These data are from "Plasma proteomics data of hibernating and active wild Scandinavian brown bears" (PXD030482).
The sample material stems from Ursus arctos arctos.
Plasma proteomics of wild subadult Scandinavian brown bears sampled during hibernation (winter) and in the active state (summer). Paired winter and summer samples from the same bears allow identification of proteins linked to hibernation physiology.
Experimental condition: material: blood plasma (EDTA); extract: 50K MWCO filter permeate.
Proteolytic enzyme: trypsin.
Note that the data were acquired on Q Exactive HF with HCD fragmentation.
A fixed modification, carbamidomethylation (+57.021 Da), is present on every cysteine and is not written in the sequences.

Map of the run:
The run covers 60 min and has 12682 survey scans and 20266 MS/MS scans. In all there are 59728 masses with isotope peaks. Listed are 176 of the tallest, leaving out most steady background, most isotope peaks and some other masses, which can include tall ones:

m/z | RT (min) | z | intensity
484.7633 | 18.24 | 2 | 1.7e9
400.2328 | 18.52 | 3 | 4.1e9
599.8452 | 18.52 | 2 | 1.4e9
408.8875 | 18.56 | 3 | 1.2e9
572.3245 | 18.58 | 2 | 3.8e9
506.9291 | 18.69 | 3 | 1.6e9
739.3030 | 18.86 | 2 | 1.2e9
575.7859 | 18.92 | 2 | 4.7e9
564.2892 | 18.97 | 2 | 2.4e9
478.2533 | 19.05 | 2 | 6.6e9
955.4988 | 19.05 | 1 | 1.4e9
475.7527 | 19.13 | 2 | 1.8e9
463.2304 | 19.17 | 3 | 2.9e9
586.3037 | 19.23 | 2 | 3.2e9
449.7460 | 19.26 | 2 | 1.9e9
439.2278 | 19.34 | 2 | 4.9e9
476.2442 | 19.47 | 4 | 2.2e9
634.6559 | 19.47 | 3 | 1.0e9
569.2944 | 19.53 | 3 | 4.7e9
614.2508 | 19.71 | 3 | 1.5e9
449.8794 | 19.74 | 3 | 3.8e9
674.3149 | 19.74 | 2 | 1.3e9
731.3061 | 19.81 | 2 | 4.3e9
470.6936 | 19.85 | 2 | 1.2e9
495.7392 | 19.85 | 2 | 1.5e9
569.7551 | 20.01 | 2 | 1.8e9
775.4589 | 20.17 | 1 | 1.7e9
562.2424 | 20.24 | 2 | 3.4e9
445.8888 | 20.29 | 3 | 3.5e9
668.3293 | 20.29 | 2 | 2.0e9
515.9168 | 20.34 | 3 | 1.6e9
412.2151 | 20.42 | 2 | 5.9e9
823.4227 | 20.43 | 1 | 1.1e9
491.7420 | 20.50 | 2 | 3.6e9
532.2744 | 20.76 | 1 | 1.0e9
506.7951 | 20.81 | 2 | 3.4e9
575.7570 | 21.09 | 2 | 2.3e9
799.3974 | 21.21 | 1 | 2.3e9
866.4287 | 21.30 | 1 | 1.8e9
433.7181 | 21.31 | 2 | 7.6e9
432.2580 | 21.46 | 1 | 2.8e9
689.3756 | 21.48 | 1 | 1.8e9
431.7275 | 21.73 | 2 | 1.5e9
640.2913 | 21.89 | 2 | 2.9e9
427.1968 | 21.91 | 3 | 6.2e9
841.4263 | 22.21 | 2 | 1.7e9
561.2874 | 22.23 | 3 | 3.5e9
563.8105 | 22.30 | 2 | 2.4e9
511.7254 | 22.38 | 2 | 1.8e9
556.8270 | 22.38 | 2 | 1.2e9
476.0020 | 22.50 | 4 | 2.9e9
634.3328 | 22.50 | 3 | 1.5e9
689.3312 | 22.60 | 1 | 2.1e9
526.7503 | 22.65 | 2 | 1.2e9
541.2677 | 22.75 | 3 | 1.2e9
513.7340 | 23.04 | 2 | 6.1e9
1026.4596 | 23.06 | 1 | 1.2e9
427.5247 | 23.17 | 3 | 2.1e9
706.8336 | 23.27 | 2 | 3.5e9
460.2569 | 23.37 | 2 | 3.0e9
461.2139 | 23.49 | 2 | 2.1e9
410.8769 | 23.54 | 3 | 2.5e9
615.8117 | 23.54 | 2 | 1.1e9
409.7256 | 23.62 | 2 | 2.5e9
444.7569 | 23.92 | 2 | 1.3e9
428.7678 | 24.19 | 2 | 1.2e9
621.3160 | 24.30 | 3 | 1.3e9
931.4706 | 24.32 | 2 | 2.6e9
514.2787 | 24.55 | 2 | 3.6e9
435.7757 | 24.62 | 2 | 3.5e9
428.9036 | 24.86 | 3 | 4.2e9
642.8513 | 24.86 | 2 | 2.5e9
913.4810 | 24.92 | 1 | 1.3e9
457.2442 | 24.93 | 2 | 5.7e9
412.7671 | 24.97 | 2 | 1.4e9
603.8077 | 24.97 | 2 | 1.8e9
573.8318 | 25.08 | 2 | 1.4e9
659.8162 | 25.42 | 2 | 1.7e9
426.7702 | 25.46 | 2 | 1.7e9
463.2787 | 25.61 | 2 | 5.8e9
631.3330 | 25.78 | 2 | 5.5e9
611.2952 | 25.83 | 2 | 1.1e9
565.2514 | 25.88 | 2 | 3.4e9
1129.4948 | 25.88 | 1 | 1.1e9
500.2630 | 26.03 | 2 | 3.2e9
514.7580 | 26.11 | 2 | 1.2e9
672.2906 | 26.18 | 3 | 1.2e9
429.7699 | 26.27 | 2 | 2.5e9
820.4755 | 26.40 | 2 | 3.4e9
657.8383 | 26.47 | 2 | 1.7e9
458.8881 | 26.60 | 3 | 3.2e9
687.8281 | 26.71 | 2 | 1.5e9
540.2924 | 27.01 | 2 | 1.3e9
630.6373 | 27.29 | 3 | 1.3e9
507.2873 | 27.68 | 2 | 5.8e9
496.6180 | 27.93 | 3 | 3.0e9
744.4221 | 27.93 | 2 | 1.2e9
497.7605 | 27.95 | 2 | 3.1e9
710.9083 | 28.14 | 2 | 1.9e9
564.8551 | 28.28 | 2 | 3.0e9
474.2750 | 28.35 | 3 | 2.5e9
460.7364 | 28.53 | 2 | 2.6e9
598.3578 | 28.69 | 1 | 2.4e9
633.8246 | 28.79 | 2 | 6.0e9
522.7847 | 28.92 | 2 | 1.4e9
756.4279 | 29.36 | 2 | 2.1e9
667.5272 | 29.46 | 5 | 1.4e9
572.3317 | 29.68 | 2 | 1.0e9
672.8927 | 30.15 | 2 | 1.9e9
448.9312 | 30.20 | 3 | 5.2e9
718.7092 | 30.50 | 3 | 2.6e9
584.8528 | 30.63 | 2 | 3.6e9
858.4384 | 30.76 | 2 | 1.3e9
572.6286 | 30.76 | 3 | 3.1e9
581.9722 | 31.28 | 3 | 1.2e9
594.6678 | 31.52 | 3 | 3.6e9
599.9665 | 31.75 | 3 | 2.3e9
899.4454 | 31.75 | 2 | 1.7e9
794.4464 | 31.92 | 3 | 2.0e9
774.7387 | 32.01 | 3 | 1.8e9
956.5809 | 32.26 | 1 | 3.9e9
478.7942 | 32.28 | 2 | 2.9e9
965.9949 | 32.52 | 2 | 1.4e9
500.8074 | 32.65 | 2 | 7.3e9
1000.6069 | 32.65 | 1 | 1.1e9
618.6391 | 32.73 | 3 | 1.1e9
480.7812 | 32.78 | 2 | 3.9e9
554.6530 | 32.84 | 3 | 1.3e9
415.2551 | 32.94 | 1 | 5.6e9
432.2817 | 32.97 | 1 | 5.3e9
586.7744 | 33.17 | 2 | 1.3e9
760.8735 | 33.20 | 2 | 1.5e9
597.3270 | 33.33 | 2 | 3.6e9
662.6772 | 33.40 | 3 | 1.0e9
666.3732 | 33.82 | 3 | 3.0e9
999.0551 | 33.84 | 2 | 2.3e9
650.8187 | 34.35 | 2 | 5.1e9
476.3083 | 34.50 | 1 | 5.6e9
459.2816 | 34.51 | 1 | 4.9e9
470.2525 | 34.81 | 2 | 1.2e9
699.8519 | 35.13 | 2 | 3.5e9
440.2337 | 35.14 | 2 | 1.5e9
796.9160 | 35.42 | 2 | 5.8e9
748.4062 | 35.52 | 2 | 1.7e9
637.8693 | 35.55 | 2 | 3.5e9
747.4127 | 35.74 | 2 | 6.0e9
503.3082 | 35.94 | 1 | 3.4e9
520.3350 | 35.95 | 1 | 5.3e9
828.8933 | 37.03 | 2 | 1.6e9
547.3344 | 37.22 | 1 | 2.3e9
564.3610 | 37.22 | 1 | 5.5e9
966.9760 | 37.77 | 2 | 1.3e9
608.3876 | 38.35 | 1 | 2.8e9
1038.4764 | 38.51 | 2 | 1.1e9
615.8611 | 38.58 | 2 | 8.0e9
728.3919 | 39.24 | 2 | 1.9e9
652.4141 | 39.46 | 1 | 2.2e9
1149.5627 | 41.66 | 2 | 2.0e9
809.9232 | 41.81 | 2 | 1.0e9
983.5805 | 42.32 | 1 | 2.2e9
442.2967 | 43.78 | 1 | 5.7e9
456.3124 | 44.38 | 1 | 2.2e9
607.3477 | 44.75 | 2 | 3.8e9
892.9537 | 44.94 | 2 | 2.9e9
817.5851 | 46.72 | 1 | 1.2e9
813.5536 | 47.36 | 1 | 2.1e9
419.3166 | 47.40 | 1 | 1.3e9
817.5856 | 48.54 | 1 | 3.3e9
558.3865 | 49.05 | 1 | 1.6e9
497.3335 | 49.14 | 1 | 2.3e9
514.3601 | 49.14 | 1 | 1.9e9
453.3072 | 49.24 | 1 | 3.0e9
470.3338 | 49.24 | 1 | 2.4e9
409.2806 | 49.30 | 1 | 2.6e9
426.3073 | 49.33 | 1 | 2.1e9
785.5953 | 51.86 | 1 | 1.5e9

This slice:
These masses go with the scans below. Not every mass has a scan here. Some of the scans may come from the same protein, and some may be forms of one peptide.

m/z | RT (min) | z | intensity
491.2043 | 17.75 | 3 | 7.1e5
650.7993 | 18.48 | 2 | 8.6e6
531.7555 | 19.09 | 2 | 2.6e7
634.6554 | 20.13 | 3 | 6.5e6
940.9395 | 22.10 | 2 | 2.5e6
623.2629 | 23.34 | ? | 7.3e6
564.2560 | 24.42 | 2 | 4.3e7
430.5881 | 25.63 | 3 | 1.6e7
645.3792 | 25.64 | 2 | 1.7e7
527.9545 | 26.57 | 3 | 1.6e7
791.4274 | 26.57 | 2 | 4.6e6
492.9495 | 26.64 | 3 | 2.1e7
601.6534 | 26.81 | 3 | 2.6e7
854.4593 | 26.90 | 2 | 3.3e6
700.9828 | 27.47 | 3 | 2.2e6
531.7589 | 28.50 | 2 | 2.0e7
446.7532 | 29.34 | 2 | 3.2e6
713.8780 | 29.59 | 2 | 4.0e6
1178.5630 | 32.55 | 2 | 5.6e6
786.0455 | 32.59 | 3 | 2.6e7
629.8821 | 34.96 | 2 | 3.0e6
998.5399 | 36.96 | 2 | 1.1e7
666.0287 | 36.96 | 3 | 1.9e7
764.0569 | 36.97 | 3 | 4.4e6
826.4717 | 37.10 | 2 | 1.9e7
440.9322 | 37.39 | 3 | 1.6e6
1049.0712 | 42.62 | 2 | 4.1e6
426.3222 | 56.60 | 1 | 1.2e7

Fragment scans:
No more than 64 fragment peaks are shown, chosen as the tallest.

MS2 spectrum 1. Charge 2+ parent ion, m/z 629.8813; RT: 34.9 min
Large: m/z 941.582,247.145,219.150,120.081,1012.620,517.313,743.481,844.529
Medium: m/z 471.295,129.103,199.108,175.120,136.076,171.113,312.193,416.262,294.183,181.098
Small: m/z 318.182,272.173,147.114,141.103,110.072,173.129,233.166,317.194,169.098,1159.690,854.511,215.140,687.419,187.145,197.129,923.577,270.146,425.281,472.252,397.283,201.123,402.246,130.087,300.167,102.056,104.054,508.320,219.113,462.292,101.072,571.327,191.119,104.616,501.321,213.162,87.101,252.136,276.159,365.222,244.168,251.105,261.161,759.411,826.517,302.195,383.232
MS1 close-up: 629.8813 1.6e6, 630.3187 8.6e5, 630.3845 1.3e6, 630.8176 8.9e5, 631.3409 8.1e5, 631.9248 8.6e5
Possible identities:
- VFAPTLLTVAAR: 99%
Protein: Afamin (AFM, A0A452RML3, Ursus americanus)
Fragment matches: 941.582 = y9; 247.145 = b2; 219.150 = a2; 120.081 = imm(F); 1012.620 = y10; 517.313 = y5; 743.481 = y7; 844.529 = y8; 471.295 = y9(2+); 199.108 = internal-PT; 175.120 = y1; 171.113 = internal-VA; 312.193 = internal-PTL; 416.262 = y4; 294.183 = internal-PTL-18; 181.098 = internal-PT-18; 318.182 = b3; 141.103 = internal-AP-28; 173.129 = internal-TV-28; 317.194 = y3; 169.098 = internal-AP; 1159.690 = y11; 215.140 = internal-TL; 187.145 = internal-TL-28; 197.129 = internal-TL-18; 923.577 = y9-18; 270.146 = internal-APT; 201.123 = internal-TV; 219.113 = internal-FA; 462.292 = y9-18(2+); 191.119 = internal-FA-28; 252.136 = internal-APT-18; 826.517 = y8-18; 383.232 = internal-APTL

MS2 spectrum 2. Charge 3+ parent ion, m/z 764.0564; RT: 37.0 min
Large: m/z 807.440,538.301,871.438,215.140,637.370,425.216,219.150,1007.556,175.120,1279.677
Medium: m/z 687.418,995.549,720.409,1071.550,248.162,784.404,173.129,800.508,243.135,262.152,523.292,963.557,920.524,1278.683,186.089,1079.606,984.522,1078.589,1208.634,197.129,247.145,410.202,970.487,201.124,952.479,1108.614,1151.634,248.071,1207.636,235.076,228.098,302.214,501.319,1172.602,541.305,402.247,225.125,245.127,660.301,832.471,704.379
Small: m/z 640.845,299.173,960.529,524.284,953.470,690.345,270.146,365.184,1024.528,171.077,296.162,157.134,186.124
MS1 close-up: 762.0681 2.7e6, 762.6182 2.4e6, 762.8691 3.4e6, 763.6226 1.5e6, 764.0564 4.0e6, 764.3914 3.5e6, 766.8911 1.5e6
Possible identities: none found

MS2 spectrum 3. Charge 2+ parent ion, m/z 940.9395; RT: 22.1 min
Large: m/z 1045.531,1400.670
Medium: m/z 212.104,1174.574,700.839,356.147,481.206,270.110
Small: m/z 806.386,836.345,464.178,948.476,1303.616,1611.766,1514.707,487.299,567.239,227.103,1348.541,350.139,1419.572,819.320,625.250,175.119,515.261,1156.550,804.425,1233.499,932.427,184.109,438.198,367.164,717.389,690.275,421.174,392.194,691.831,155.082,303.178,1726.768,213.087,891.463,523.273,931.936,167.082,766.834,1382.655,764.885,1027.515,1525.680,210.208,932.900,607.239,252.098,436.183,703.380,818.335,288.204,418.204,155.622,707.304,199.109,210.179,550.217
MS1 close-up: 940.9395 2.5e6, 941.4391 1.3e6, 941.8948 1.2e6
Possible identities:
- GPDPNPEEPGSSTEAQIR: 99%
Protein: Superoxide dismutase [Cu-Zn] (SOD3, A0A452R3E5, Ursus americanus)
Fragment matches: 1045.531 = y10; 1400.670 = y13; 212.104 = internal-PN; 1174.574 = y11; 700.839 = y13(2+); 356.147 = internal-PEE; 481.206 = b5; 270.110 = b3; 806.386 = y15(2+); 836.345 = b8; 464.178 = b5-17; 948.476 = y9; 1303.616 = y12; 1611.766 = y15; 1514.707 = y14; 487.299 = y4; 567.239 = internal-PNPEE; 227.103 = internal-PE; 819.320 = b8-17; 175.119 = y1; 804.425 = y7; 932.427 = prec-17(2+); 184.109 = internal-PN-28; 438.198 = internal-PNPE; 367.164 = b4; 717.389 = y6; 690.275 = b7-17; 691.831 = y13-18(2+); 155.082 = b2; 213.087 = internal-PD; 891.463 = y8; 523.273 = y10(2+); 931.936 = prec-18(2+); 1382.655 = y13-18; 1027.515 = y10-18; 252.098 = b3-18; 818.335 = b8-18; 288.204 = y2; 707.304 = b7; 199.109 = internal-PE-28

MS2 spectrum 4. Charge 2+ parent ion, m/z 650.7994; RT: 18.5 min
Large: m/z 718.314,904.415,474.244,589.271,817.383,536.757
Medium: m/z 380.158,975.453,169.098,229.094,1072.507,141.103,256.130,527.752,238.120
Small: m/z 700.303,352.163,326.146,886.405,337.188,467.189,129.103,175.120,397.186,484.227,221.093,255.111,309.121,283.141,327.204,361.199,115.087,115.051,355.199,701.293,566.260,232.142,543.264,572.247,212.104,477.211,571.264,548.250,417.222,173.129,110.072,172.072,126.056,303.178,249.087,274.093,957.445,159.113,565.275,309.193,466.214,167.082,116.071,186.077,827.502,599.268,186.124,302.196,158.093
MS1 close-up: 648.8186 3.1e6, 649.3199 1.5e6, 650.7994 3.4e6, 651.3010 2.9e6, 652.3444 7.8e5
Possible identities:
- GGNPASVEN(deam)GNAGR: 99%
Protein: Superoxide dismutase [Cu-Zn] (SOD3, A0A452R3E5, Ursus americanus)
Fragment matches: 718.314 = y7; 904.415 = y9; 474.244 = y5; 589.271 = y6; 817.383 = y8; 536.757 = y11(2+); 380.158 = b5-17; 975.453 = y10; 169.098 = internal-PA; 229.094 = b3; 1072.507 = y11; 141.103 = internal-PA-28; 256.130 = internal-PAS; 527.752 = y11-18(2+); 238.120 = internal-PAS-18; 700.303 = y7-18; 326.146 = b4; 886.405 = y9-18; 467.189 = b6-17; 175.120 = y1; 397.186 = b5; 309.121 = b4-17; 283.141 = internal-NPA; 115.051 = b2; 355.199 = internal-PASV; 701.293 = y7-17; 566.260 = b7-17; 232.142 = y2; 572.247 = y6-17; 212.104 = internal-NP; 417.222 = y4; 172.072 = internal-GN; 303.178 = y3; 957.445 = y10-18; 565.275 = b7-18; 599.268 = internal-PASVEN(deam); 158.093 = y1-17

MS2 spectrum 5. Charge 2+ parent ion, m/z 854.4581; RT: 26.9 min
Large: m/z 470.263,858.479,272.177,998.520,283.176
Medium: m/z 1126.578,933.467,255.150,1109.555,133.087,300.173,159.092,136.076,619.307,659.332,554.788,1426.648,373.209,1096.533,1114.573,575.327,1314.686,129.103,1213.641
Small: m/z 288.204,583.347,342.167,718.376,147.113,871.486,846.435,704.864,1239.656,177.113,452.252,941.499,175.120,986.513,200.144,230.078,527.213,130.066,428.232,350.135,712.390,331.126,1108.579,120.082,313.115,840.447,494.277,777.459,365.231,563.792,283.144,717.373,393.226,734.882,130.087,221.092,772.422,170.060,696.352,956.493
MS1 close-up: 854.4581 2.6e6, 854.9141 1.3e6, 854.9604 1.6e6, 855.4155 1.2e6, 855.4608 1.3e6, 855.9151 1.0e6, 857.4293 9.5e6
Possible identities:
- AALHTVQDVLPGCAVR via the M+1 peak: 90%
Protein: Peptidoglycan recognition protein 2 (PGLYRP2, A0A452SWB4, Ursus americanus)
Fragment matches: 659.332 = y6; 1114.573 = y10; 575.327 = b6-18; 1314.686 = y12; 1213.641 = y11; 871.486 = y8; 175.120 = y1; 986.513 = y9; 494.277 = b5; 365.231 = a4; 717.373 = b14(2+); 393.226 = b4; 772.422 = y7

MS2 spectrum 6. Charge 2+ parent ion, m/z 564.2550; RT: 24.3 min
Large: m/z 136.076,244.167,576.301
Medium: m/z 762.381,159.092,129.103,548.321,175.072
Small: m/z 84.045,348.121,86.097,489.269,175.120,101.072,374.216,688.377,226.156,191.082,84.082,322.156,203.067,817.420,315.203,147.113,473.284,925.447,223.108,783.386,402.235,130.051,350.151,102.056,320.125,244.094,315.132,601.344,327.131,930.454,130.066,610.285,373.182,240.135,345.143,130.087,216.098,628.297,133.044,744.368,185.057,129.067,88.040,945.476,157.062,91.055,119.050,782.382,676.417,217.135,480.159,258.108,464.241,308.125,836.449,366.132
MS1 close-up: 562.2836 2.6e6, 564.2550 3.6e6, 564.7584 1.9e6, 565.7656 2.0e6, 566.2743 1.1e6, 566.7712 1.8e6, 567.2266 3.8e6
Possible identities:
- DSYWSSSAPK: 99%
Protein: Apolipoprotein R-like (LOC103657662, A0A452VN65, Ursus maritimus)
Fragment matches: 136.076 = imm(Y); 244.167 = y2; 576.301 = y6; 762.381 = y7; 159.092 = imm(W); 129.103 = y1-18; 175.072 = a2; 348.121 = b3-18; 489.269 = y5; 226.156 = y2-18; 84.082 = imm(K-17); 322.156 = internal-YW-28; 203.067 = b2; 315.203 = y3; 147.113 = y1; 925.447 = y8; 402.235 = y4; 350.151 = internal-YW; 373.182 = y7-17(2+); 130.087 = y1-17; 744.368 = y7-18; 185.057 = b2-18; 88.040 = a1; 366.132 = b3

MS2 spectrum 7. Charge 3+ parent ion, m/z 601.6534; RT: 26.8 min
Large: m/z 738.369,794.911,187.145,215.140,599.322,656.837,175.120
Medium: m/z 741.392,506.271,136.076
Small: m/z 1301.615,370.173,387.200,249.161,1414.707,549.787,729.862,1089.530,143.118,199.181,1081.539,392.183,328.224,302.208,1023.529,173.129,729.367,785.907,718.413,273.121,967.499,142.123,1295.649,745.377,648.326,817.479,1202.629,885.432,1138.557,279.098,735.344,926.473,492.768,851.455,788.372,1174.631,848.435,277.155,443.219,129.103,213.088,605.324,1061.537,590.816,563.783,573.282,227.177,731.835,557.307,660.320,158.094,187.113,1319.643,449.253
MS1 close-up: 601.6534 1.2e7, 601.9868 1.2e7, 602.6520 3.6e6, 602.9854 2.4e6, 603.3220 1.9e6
Possible identities:
- TLIYDVNSRPSGIPDR: 75%
- another sequence or form: 25%
Fragment matches: 738.369 = y13(2+); 794.911 = y14(2+); 187.145 = a2; 215.140 = b2; 599.322 = y11(2+); 656.837 = y12(2+); 175.120 = y1; 741.392 = y7; 136.076 = imm(Y); 370.173 = y3-17; 387.200 = y3; 249.161 = internal-IY-28; 549.787 = y10(2+); 729.862 = y13-17(2+); 199.181 = internal-LI-28; 1081.539 = y10-17; 392.183 = internal-IYD; 328.224 = b3; 729.367 = y13-18(2+); 785.907 = y14-18(2+); 273.121 = y2-17; 967.499 = y9-17; 1295.649 = y12-17; 648.326 = y12-17(2+); 279.098 = internal-YD; 492.768 = y9(2+); 851.455 = y15(2+); 277.155 = internal-IY; 213.088 = internal-PD; 227.177 = internal-LI; 557.307 = y5; 158.094 = y1-17; 449.253 = y8(2+)

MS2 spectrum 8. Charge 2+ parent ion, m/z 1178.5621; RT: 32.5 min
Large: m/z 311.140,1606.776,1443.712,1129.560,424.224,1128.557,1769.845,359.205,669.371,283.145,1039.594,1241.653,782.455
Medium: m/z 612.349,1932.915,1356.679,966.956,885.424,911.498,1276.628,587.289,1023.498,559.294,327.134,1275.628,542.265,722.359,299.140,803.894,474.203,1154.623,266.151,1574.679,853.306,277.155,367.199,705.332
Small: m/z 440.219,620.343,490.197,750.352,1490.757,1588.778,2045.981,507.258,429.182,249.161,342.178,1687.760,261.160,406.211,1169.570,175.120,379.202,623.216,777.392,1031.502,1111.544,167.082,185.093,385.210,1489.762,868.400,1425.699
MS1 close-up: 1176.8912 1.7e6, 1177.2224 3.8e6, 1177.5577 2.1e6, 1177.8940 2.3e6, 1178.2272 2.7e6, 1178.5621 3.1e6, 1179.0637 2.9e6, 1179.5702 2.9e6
Possible identities:
- YFLYYYSDSDKELGPGVPSR: 99%
Protein: Ig-like domain-containing protein (A0A452T165, Ursus maritimus)
Fragment matches: 311.140 = b2; 1606.776 = y15; 1443.712 = y14; 424.224 = b3; 1769.845 = y16; 359.205 = y3; 669.371 = y7; 283.145 = a2; 1039.594 = y10; 1241.653 = y12; 782.455 = y8; 612.349 = y6; 1932.915 = y17; 1356.679 = y13; 966.956 = y17(2+); 885.424 = y16(2+); 911.498 = y9; 587.289 = b4; 1023.498 = y18(2+); 559.294 = a4; 327.134 = internal-YY; 722.359 = y14(2+); 299.140 = internal-YY-28; 803.894 = y15(2+); 1154.623 = y11; 1574.679 = b12; 277.155 = internal-LY; 440.219 = internal-LYY; 490.197 = internal-YYY; 750.352 = b5; 1588.778 = y15-18; 2045.981 = y18; 249.161 = internal-LY-28; 342.178 = y3-17; 1687.760 = b13; 261.160 = internal-FL; 406.211 = b3-18; 1169.570 = prec-18(2+); 175.120 = y1; 167.082 = internal-PS-18; 185.093 = internal-PS; 1425.699 = y14-18

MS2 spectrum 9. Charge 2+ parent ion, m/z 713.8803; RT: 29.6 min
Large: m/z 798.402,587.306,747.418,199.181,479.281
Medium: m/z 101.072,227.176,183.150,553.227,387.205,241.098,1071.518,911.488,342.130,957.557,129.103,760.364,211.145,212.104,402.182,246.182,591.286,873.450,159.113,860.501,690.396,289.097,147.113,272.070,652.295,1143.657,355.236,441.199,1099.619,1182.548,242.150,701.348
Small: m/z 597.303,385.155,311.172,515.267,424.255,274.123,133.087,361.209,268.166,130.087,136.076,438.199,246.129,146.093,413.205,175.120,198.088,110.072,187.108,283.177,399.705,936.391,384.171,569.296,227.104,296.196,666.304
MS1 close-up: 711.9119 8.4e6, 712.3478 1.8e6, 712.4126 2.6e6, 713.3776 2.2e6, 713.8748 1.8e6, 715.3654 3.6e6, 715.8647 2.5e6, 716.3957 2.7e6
Possible identities:
- LLQCLPNPEDVK via the M+1 peak: 99%
Protein: Apolipoprotein R-like (LOC103657662, A0A452VN65, Ursus maritimus)
Fragment matches: 798.402 = y7; 587.306 = y5; 199.181 = a2; 101.072 = imm(Q); 227.176 = b2; 553.227 = internal-PNPED; 1071.518 = y9; 911.488 = y8; 342.130 = internal-PED; 129.103 = y1-18; 402.182 = internal-LQC; 246.182 = y2; 591.286 = y10-18(2+); 147.113 = y1; 652.295 = internal-PNPEDV; 355.236 = b3; 441.199 = internal-PEDV; 1182.548 = y10-17; 701.348 = y6; 515.267 = b4; 361.209 = y3; 130.087 = y1-17; 438.199 = internal-PNPE; 399.705 = y7(2+); 569.296 = y5-18

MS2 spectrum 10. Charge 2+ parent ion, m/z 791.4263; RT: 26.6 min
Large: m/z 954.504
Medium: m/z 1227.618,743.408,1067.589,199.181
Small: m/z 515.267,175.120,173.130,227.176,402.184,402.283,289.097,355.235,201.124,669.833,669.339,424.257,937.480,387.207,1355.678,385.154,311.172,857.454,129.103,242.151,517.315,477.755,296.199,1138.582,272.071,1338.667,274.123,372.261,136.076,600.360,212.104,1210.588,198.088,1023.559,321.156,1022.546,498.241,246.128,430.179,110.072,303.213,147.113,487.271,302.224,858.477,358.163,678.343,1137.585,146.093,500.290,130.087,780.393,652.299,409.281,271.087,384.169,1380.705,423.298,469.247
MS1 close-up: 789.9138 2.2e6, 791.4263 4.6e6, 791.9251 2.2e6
Possible identities:
- LLQCLPNPEDVKR: 99%
Protein: Apolipoprotein R-like (LOC103657662, A0A452VN65, Ursus maritimus)
Fragment matches: 954.504 = y8; 1227.618 = y10; 743.408 = y6; 1067.589 = y9; 199.181 = a2; 515.267 = b4; 175.120 = y1; 227.176 = b2; 402.184 = internal-LQC; 402.283 = y3; 289.097 = internal-QC; 355.235 = b3; 669.833 = y11-17(2+); 669.339 = y11-18(2+); 937.480 = y8-17; 1355.678 = y11; 857.454 = y7; 242.151 = internal-LQ; 517.315 = y4; 477.755 = y8(2+); 274.123 = internal-CL; 212.104 = internal-PN; 1210.588 = y10-17; 498.241 = b4-17; 246.128 = internal-CL-28; 303.213 = y2; 487.271 = a4; 678.343 = y11(2+); 500.290 = y4-17; 652.299 = internal-PNPEDV; 469.247 = y8-17(2+)

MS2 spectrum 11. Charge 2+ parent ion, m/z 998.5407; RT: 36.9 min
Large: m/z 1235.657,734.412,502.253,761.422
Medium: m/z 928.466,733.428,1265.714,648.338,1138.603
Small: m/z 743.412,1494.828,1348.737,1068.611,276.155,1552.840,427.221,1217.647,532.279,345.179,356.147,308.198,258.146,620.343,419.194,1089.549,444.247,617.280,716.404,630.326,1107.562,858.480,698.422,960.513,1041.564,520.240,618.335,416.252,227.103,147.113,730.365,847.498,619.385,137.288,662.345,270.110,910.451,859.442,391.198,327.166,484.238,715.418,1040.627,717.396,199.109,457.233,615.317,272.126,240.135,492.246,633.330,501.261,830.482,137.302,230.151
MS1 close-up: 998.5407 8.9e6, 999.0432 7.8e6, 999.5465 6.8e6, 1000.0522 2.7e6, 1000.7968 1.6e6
Possible identities:
- KTDVGFLPPLPTLDPEEK: 99%
Protein: Afamin (AFM, A0A452RML3, Ursus americanus)
Fragment matches: 1235.657 = y11; 502.253 = y4; 761.422 = b7; 928.466 = y8; 733.428 = a7; 648.338 = b6; 1138.603 = y10; 743.412 = b7-18; 1494.828 = b14; 1348.737 = y12; 1068.611 = b10; 276.155 = y2; 1552.840 = y14; 427.221 = b4-17; 1217.647 = y11-18; 345.179 = b3; 356.147 = internal-PEE; 308.198 = internal-LPP; 258.146 = y2-18; 620.343 = a6; 419.194 = internal-DVGF; 444.247 = b4; 617.280 = y5; 630.326 = b6-18; 858.480 = b8; 618.335 = y11(2+); 416.252 = a4; 227.103 = internal-PE; 147.113 = y1; 730.365 = y6; 619.385 = internal-PPLPTL; 910.451 = y8-18; 327.166 = b3-18; 484.238 = b5-17; 199.109 = internal-PT; 272.126 = internal-DVG; 830.482 = a8; 230.151 = b2

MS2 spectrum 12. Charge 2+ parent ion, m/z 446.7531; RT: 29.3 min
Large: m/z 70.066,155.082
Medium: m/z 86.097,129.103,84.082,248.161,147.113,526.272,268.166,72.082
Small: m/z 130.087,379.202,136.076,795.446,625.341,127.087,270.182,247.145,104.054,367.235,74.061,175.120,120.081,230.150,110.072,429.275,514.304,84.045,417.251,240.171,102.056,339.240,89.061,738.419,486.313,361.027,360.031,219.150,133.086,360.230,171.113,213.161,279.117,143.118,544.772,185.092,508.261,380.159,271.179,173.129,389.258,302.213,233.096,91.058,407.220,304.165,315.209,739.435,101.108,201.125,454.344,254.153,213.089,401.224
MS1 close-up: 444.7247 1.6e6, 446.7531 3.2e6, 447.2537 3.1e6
Possible identities:
- PGIVFMTK: 99%
Protein: Chemokine interleukin-8-like domain-containing protein (A0A452QK18, Ursus americanus)
Fragment matches: 70.066 = imm(P); 155.082 = b2; 86.097 = imm(L/I); 129.103 = y1-18; 84.082 = imm(K-17); 248.161 = y2; 147.113 = y1; 526.272 = y4; 268.166 = b3; 72.082 = imm(V); 130.087 = y1-17; 379.202 = y3; 795.446 = y7; 625.341 = y5; 127.087 = a2; 270.182 = internal-GIV; 247.145 = internal-VF; 104.054 = imm(M); 367.235 = b4; 74.061 = imm(T); 120.081 = imm(F); 230.150 = y2-18; 514.304 = b5; 417.251 = internal-GIVF; 240.171 = a3; 339.240 = a4; 738.419 = y6; 219.150 = internal-VF-28; 360.230 = internal-IVF; 171.113 = internal-GI; 213.161 = internal-IV; 279.117 = internal-FM; 143.118 = internal-GI-28; 508.261 = y4-18; 233.096 = internal-MT; 304.165 = y5-18(2+); 101.108 = imm(K)

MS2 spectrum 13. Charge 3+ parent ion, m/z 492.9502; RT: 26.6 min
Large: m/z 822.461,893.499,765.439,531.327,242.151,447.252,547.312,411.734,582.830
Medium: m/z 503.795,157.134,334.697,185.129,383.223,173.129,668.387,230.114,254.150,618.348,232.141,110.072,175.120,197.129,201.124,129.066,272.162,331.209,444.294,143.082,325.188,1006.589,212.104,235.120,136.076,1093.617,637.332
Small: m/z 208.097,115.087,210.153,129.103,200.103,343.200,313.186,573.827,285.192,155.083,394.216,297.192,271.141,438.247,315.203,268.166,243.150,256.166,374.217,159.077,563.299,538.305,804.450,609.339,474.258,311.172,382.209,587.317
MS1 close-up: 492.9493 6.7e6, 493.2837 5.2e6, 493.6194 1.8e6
Possible identities:
- GALAASLAGPHSIVGR: 99%
Protein: Superoxide dismutase [Cu-Zn] (SOD3, A0A452R3E5, Ursus americanus)
Fragment matches: 822.461 = y8; 893.499 = y9; 765.439 = y7; 531.327 = y5; 242.151 = b3; 447.252 = y9(2+); 547.312 = y11(2+); 411.734 = y8(2+); 582.830 = y12(2+); 503.795 = y10(2+); 157.134 = internal-AL-28; 334.697 = y6(2+); 185.129 = internal-AL; 383.223 = y7(2+); 173.129 = internal-SL-28; 668.387 = y6; 230.114 = internal-AAS; 254.150 = internal-ASL-18; 618.348 = y13(2+); 232.141 = y2; 110.072 = imm(H); 175.120 = y1; 201.124 = internal-SL; 129.066 = b2; 272.162 = internal-ASL; 331.209 = y3; 444.294 = y4; 143.082 = internal-AA; 1006.589 = y10; 212.104 = internal-AAS-18; 235.120 = internal-PH; 1093.617 = y11; 115.087 = internal-AA-28; 343.200 = internal-LAAS; 313.186 = b4; 285.192 = a4; 155.083 = internal-GP; 438.247 = y9-18(2+); 256.166 = internal-ALA; 374.217 = y7-18(2+); 159.077 = internal-AS; 538.305 = y11-18(2+); 804.450 = y8-18; 609.339 = y13-18(2+)

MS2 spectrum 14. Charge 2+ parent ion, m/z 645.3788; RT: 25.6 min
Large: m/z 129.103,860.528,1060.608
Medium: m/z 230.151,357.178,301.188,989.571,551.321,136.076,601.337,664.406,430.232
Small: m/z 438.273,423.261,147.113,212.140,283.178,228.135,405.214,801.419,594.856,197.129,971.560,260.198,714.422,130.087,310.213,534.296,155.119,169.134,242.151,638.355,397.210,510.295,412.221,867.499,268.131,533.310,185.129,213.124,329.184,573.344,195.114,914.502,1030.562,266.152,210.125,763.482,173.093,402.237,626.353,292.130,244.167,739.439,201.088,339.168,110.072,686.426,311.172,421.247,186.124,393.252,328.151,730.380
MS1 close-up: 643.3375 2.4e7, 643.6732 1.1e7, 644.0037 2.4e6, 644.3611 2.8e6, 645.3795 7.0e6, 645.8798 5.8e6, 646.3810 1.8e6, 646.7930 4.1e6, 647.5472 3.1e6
Possible identities:
- TKAEPVIQYLK: 99%
Protein: Afamin (AFM, A0A452RML3, Ursus americanus)
Fragment matches: 129.103 = y1-18; 860.528 = y7; 1060.608 = y9; 230.151 = b2; 301.188 = b3; 989.571 = y8; 551.321 = y4; 136.076 = imm(Y); 601.337 = internal-PVIQY; 664.406 = y5; 430.232 = b4; 438.273 = internal-PVIQ; 423.261 = y3; 147.113 = y1; 212.140 = b2-18; 283.178 = b3-18; 405.214 = internal-IQY; 594.856 = y10(2+); 197.129 = internal-PV; 971.560 = y8-18; 260.198 = y2; 714.422 = internal-PVIQYL; 130.087 = y1-17; 310.213 = internal-PVI; 534.296 = y4-17; 169.134 = internal-PV-28; 242.151 = internal-IQ; 397.210 = internal-AEPV; 412.221 = b4-18; 867.499 = b8; 533.310 = y4-18; 213.124 = b2-17; 329.184 = internal-KAE; 1030.562 = b9; 173.093 = internal-AE-28; 402.237 = a4; 626.353 = b6; 292.130 = internal-QY; 739.439 = b7; 201.088 = internal-AE; 311.172 = internal-KAE-18

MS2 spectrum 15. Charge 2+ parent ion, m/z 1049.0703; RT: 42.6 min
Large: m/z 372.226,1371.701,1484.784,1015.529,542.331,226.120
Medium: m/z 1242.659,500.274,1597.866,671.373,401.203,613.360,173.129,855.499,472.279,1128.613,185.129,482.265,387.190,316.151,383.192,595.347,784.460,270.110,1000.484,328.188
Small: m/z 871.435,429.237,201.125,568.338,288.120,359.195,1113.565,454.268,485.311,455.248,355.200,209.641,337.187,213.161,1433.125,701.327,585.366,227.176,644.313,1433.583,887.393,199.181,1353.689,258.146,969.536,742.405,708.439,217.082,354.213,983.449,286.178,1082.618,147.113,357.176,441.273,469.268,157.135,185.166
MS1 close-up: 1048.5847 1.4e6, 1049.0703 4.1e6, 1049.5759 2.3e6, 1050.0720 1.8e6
Possible identities:
- LATDVLLENICALEGLPQK: 99%
Protein: Afamin (AFM, A0A452RML3, Ursus americanus)
Fragment matches: 372.226 = y3; 1371.701 = y12; 1484.784 = y13; 1015.529 = y9; 542.331 = y5; 226.120 = internal-PQ; 500.274 = b5; 1597.866 = y14; 671.373 = y6; 401.203 = b4; 613.360 = b6; 472.279 = a5; 1128.613 = y10; 185.129 = b2; 482.265 = b5-18; 387.190 = internal-ATDV; 316.151 = internal-TDV; 383.192 = b4-18; 595.347 = b6-18; 784.460 = y7; 270.110 = internal-ATD-18; 328.188 = internal-DVL; 429.237 = internal-TDVL; 288.120 = internal-ATD; 485.311 = y4; 355.200 = y3-17; 213.161 = internal-VL; 585.366 = a6; 227.176 = internal-LL; 199.181 = internal-LL-28; 1353.689 = y12-18; 258.146 = y2-17; 969.536 = b9; 708.439 = b7-18; 217.082 = internal-TD; 354.213 = y3-18; 286.178 = b3; 1082.618 = b10; 147.113 = y1; 357.176 = internal-LEN; 441.273 = internal-DVLL; 157.135 = a2; 185.166 = internal-VL-28

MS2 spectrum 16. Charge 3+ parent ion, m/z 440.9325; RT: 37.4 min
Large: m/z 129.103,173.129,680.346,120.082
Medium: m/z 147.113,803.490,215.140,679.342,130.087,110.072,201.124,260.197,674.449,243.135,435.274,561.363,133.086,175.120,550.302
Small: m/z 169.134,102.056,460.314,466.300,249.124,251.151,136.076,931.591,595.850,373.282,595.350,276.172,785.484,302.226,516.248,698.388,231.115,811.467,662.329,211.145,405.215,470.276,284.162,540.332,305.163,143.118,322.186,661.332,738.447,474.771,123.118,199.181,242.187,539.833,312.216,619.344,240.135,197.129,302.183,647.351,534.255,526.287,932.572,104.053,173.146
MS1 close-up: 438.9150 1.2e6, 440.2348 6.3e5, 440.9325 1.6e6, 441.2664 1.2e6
Possible identities:
- IEFKELTSLLK: 99%
Protein: Afamin (AFM, A0A452RML3, Ursus americanus)
Fragment matches: 129.103 = y1-18; 120.082 = imm(F); 147.113 = y1; 803.490 = y7; 215.140 = a2; 130.087 = y1-17; 260.197 = y2; 674.449 = y6; 243.135 = b2; 561.363 = y5; 102.056 = imm(E); 460.314 = y4; 466.300 = y8(2+); 931.591 = y8; 595.850 = y10-18(2+) M+1; 373.282 = y3; 595.350 = y10-18(2+); 785.484 = y7-18; 405.215 = internal-EFK; 540.332 = y9(2+) M+1; 242.187 = y2-18; 539.833 = y9(2+); 619.344 = a5; 647.351 = b5; 534.255 = internal-EFKE

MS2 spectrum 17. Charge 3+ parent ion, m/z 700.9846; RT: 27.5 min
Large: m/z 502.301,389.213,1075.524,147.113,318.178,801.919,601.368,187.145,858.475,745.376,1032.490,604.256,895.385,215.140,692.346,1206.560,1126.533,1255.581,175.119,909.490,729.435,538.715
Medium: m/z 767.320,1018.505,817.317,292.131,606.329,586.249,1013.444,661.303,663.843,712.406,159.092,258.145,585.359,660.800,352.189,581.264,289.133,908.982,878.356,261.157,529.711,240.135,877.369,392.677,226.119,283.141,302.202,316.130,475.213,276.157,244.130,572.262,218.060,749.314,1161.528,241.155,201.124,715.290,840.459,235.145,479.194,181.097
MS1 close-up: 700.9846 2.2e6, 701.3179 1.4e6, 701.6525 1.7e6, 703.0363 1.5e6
Possible identities:
- CKWEYQMGCEQVLAGNK: 99%
Protein: Apolipoprotein R-like (LOC103657662, A0A452VN65, Ursus maritimus)
Fragment matches: 502.301 = y5; 389.213 = y4; 1075.524 = y10; 147.113 = y1; 318.178 = y3; 601.368 = y6; 858.475 = y8; 604.256 = b4; 895.385 = b6; 1206.560 = y11; 729.435 = y7; 767.320 = b5; 1018.505 = y9; 292.131 = internal-YQ; 586.249 = b4-18; 712.406 = y7-17; 159.092 = imm(W); 289.133 = b2; 878.356 = b6-17; 261.157 = y2; 877.369 = b6-18; 316.130 = internal-WE; 475.213 = b3; 244.130 = y2-17; 218.060 = internal-GC; 749.314 = b5-18; 840.459 = y8-18; 479.194 = internal-WEY

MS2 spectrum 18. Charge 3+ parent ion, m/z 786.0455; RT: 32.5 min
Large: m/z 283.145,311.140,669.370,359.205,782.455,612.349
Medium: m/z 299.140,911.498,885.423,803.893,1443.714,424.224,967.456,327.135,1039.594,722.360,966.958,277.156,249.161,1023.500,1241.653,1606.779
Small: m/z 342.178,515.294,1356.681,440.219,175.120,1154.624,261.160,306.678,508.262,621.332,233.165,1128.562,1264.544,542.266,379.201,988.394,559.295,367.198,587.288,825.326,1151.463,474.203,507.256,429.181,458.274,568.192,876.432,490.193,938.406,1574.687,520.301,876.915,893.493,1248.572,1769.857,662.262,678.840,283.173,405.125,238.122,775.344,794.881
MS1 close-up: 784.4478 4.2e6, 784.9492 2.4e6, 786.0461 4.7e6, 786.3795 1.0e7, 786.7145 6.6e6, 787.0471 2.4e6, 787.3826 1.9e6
The same neutral mass as scan 8, at another charge and at about the same time. Recurring here: that scan's y13, y14, y14(2+), y15, y15(2+), y16(2+), y17(2+) and y18(2+).
Possible identities:
- YFLYYYSDSDKELGPGVPSR: 99%
Protein: Ig-like domain-containing protein (A0A452T165, Ursus maritimus)
Fragment matches: 283.145 = a2; 311.140 = b2; 669.370 = y7; 359.205 = y3; 782.455 = y8; 612.349 = y6; 299.140 = internal-YY-28; 911.498 = y9; 885.423 = y16(2+); 803.893 = y15(2+); 1443.714 = y14; 424.224 = b3; 967.456 = y17(2+) M+1; 327.135 = internal-YY; 1039.594 = y10; 722.360 = y14(2+); 966.958 = y17(2+); 277.156 = internal-LY; 249.161 = internal-LY-28; 1023.500 = y18(2+); 1241.653 = y12; 1606.779 = y15; 342.178 = y3-17; 515.294 = y5; 1356.681 = y13; 440.219 = internal-LYY; 175.120 = y1; 1154.624 = y11; 261.160 = internal-FL; 306.678 = y6(2+); 621.332 = y12(2+); 233.165 = internal-FL-28; 559.295 = a4; 587.288 = b4; 458.274 = y4; 1574.687 = b12; 520.301 = y10(2+); 876.915 = y16-17(2+); 893.493 = y9-18; 678.840 = y13(2+); 405.125 = internal-SDSD; 794.881 = y15-18(2+)

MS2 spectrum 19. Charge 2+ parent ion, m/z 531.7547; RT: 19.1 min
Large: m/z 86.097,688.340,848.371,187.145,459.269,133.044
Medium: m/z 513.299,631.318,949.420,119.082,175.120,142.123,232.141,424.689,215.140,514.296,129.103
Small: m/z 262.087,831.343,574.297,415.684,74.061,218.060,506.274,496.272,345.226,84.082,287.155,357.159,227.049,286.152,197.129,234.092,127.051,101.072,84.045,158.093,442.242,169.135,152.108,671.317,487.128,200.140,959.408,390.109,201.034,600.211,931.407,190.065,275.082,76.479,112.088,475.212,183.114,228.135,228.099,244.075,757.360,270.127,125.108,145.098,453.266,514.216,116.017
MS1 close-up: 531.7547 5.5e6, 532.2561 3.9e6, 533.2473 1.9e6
Possible identities:
- ITCGGN(deam)NIGR: 99%
Protein: Ig-like domain-containing protein (A0A452Q966, Ursus americanus)
Fragment matches: 86.097 = imm(L/I); 688.340 = y7; 848.371 = y8; 187.145 = a2; 459.269 = y4; 133.044 = imm(C(cam)); 631.318 = y6; 949.420 = y9; 175.120 = y1; 232.141 = y2; 424.689 = y8(2+); 215.140 = b2; 262.087 = internal-TC; 831.343 = y8-17; 574.297 = y5; 74.061 = imm(T); 218.060 = internal-CG; 345.226 = y3; 357.159 = b3-18; 197.129 = b2-18; 234.092 = internal-TC-28; 158.093 = y1-17; 442.242 = y4-17; 671.317 = y7-17; 200.140 = internal-NI-28; 390.109 = internal-CGGN(deam); 931.407 = y9-18; 190.065 = internal-CG-28; 275.082 = internal-CGG; 112.088 = imm(R-17); 475.212 = y9(2+); 228.135 = internal-NI; 244.075 = internal-TC-18

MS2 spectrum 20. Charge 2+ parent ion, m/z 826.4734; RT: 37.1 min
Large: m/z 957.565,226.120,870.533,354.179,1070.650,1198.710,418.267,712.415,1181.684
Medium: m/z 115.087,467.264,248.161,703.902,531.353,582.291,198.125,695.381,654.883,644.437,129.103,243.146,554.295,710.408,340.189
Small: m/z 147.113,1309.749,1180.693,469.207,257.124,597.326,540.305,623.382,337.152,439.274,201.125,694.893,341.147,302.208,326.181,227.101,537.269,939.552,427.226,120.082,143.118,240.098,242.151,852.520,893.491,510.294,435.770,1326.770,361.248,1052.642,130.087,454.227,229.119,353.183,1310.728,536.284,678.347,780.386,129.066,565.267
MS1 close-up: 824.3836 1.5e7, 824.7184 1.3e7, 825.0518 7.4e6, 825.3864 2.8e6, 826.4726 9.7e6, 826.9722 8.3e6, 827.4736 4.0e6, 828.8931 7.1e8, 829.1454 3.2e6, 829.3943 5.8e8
Possible identities:
- LDPQQLSPELLGLTK: 99%
Protein: Peptidoglycan recognition protein 2 (PGLYRP2, A0A452SWB4, Ursus americanus)
Fragment matches: 957.565 = y9; 226.120 = internal-PQ; 870.533 = y8; 354.179 = internal-PQQ; 1070.650 = y10; 1198.710 = y11; 418.267 = y4; 712.415 = y13(2+); 1181.684 = y11-17; 467.264 = internal-PQQL; 248.161 = y2; 703.902 = y13-17(2+); 531.353 = y5; 582.291 = b5; 198.125 = internal-PQ-28; 695.381 = b6; 654.883 = y12-18(2+); 644.437 = y6; 129.103 = y1-18; 554.295 = a5; 340.189 = internal-PEL; 147.113 = y1; 1309.749 = y12-17; 1180.693 = y11-18; 469.207 = internal-DPQQ; 257.124 = internal-QQ; 623.382 = internal-PELLGL; 201.125 = a2; 341.147 = internal-DPQ; 939.552 = y9-18; 242.151 = internal-QL; 852.520 = y8-18; 510.294 = internal-PELLG; 435.770 = y8(2+); 1326.770 = y12; 361.248 = y3; 1052.642 = y10-18; 130.087 = y1-17; 454.227 = b4; 229.119 = b2; 678.347 = b6-17; 565.267 = b5-17

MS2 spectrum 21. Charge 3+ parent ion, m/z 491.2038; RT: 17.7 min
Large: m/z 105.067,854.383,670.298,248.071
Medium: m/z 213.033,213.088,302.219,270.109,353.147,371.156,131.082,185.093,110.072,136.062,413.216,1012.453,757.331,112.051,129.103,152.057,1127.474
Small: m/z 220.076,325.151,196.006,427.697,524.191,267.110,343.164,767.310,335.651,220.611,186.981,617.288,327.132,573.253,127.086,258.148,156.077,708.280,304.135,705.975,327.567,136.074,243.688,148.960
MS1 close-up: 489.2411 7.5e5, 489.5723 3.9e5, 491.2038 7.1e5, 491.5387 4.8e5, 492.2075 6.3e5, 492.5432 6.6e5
Possible identities:
- SCPDGTPSPCHEK: 99%
Protein: Cartilage oligomeric matrix protein (COMP, A0A452SU76, Ursus americanus)
Fragment matches: 854.383 = y7; 670.298 = y5; 248.071 = b2; 270.109 = internal-PDG; 371.156 = internal-PDGT; 110.072 = imm(H); 413.216 = y3; 1012.453 = y9; 757.331 = y6; 129.103 = y1-18; 1127.474 = y10; 220.076 = a2; 427.697 = y7(2+); 524.191 = internal-PCHE; 343.164 = internal-GTPS; 335.651 = y5(2+); 573.253 = y4; 258.148 = y2-18; 708.280 = internal-PSPCHE

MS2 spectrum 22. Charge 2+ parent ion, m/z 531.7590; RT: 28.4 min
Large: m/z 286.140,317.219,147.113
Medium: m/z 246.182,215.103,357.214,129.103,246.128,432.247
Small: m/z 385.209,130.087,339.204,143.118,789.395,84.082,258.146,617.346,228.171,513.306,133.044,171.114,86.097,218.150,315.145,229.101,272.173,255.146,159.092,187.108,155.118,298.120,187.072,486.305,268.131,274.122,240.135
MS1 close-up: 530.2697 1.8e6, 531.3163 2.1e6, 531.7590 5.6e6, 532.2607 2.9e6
Possible identities:
- CLGDMTLPR: 90%
Protein: Afamin (AFM, A0A452RML3, Ursus americanus)
Fragment matches: 246.128 = a2; 789.395 = y7; 617.346 = y5; 133.044 = a1; 86.097 = imm(L/I); 272.173 = y2; 255.146 = y2-17; 486.305 = y4; 274.122 = b2

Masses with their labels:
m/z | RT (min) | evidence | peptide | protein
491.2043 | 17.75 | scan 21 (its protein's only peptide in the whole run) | SCPDGTPSPCHEK | COMP (rests on one peptide)
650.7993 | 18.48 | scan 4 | GGNPASVEN(deam)GNAGR | SOD3
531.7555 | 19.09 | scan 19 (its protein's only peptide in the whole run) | ITCGGN(deam)NIGR | Ig-like domain-containing protein (A0A452Q966) (rests on one peptide)
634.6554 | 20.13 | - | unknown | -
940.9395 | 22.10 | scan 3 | GPDPNPEEPGSSTEAQIR | SOD3
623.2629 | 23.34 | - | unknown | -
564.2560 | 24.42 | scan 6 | DSYWSSSAPK | Apolipoprotein R-like (A0A452VN65)
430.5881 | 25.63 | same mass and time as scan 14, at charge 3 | TKAEPVIQYLK | AFM
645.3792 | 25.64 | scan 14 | TKAEPVIQYLK | AFM
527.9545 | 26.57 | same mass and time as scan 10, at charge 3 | LLQCLPNPEDVKR | Apolipoprotein R-like (A0A452VN65)
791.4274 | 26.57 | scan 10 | LLQCLPNPEDVKR | Apolipoprotein R-like (A0A452VN65)
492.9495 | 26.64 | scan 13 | GALAASLAGPHSIVGR | SOD3
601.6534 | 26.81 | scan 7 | TLIYDVNSRPSGIPDR (uncertain) | -
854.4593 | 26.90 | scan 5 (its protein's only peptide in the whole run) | AALHTVQDVLPGCAVR via the M+1 peak | PGLYRP2 (rests on one peptide)
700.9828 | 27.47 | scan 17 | CKWEYQMGCEQVLAGNK | Apolipoprotein R-like (A0A452VN65)
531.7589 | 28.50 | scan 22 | CLGDMTLPR | AFM
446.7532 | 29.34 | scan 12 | PGIVFMTK | Chemokine interleukin-8-like domain-containing protein (A0A452QK18)
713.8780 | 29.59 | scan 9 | LLQCLPNPEDVK via the M+1 peak | Apolipoprotein R-like (A0A452VN65)
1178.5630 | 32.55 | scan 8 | YFLYYYSDSDKELGPGVPSR | Ig-like domain-containing protein (A0A452T165)
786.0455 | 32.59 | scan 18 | YFLYYYSDSDKELGPGVPSR | Ig-like domain-containing protein (A0A452T165)
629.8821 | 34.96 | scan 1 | VFAPTLLTVAAR | AFM
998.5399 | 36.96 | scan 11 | KTDVGFLPPLPTLDPEEK | AFM
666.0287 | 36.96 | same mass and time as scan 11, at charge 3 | KTDVGFLPPLPTLDPEEK | AFM
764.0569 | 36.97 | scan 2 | unknown | -
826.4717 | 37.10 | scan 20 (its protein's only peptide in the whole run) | LDPQQLSPELLGLTK | PGLYRP2 (rests on one peptide)
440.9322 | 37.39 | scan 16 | IEFKELTSLLK | AFM
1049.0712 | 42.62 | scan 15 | LATDVLLENICALEGLPQK | AFM
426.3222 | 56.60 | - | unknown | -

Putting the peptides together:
- Scans 1, 11, 14, 15, 16 and 22: 6 peptides of Afamin (AFM, A0A452RML3, Ursus americanus). These scans cover residues 77-85, 89-107, 130-147, 173-184, 204-214 and 250-260 of its 604 residues.
- Scans 3, 4 and 13: 3 peptides of Superoxide dismutase [Cu-Zn] (SOD3, A0A452R3E5, Ursus americanus). These scans cover residues 21-38, 168-183 and 197-210 of its 247 residues.
- Scans 5 and 20: 2 peptides of Peptidoglycan recognition protein 2 (PGLYRP2, A0A452SWB4, Ursus americanus). These scans cover residues 83-97 and 479-494 of its 629 residues.
- Scans 6, 9, 10 and 17: 4 peptides of Apolipoprotein R-like (LOC103657662, A0A452VN65, Ursus maritimus). These scans cover residues 121-130 and 189-218 of its 237 residues.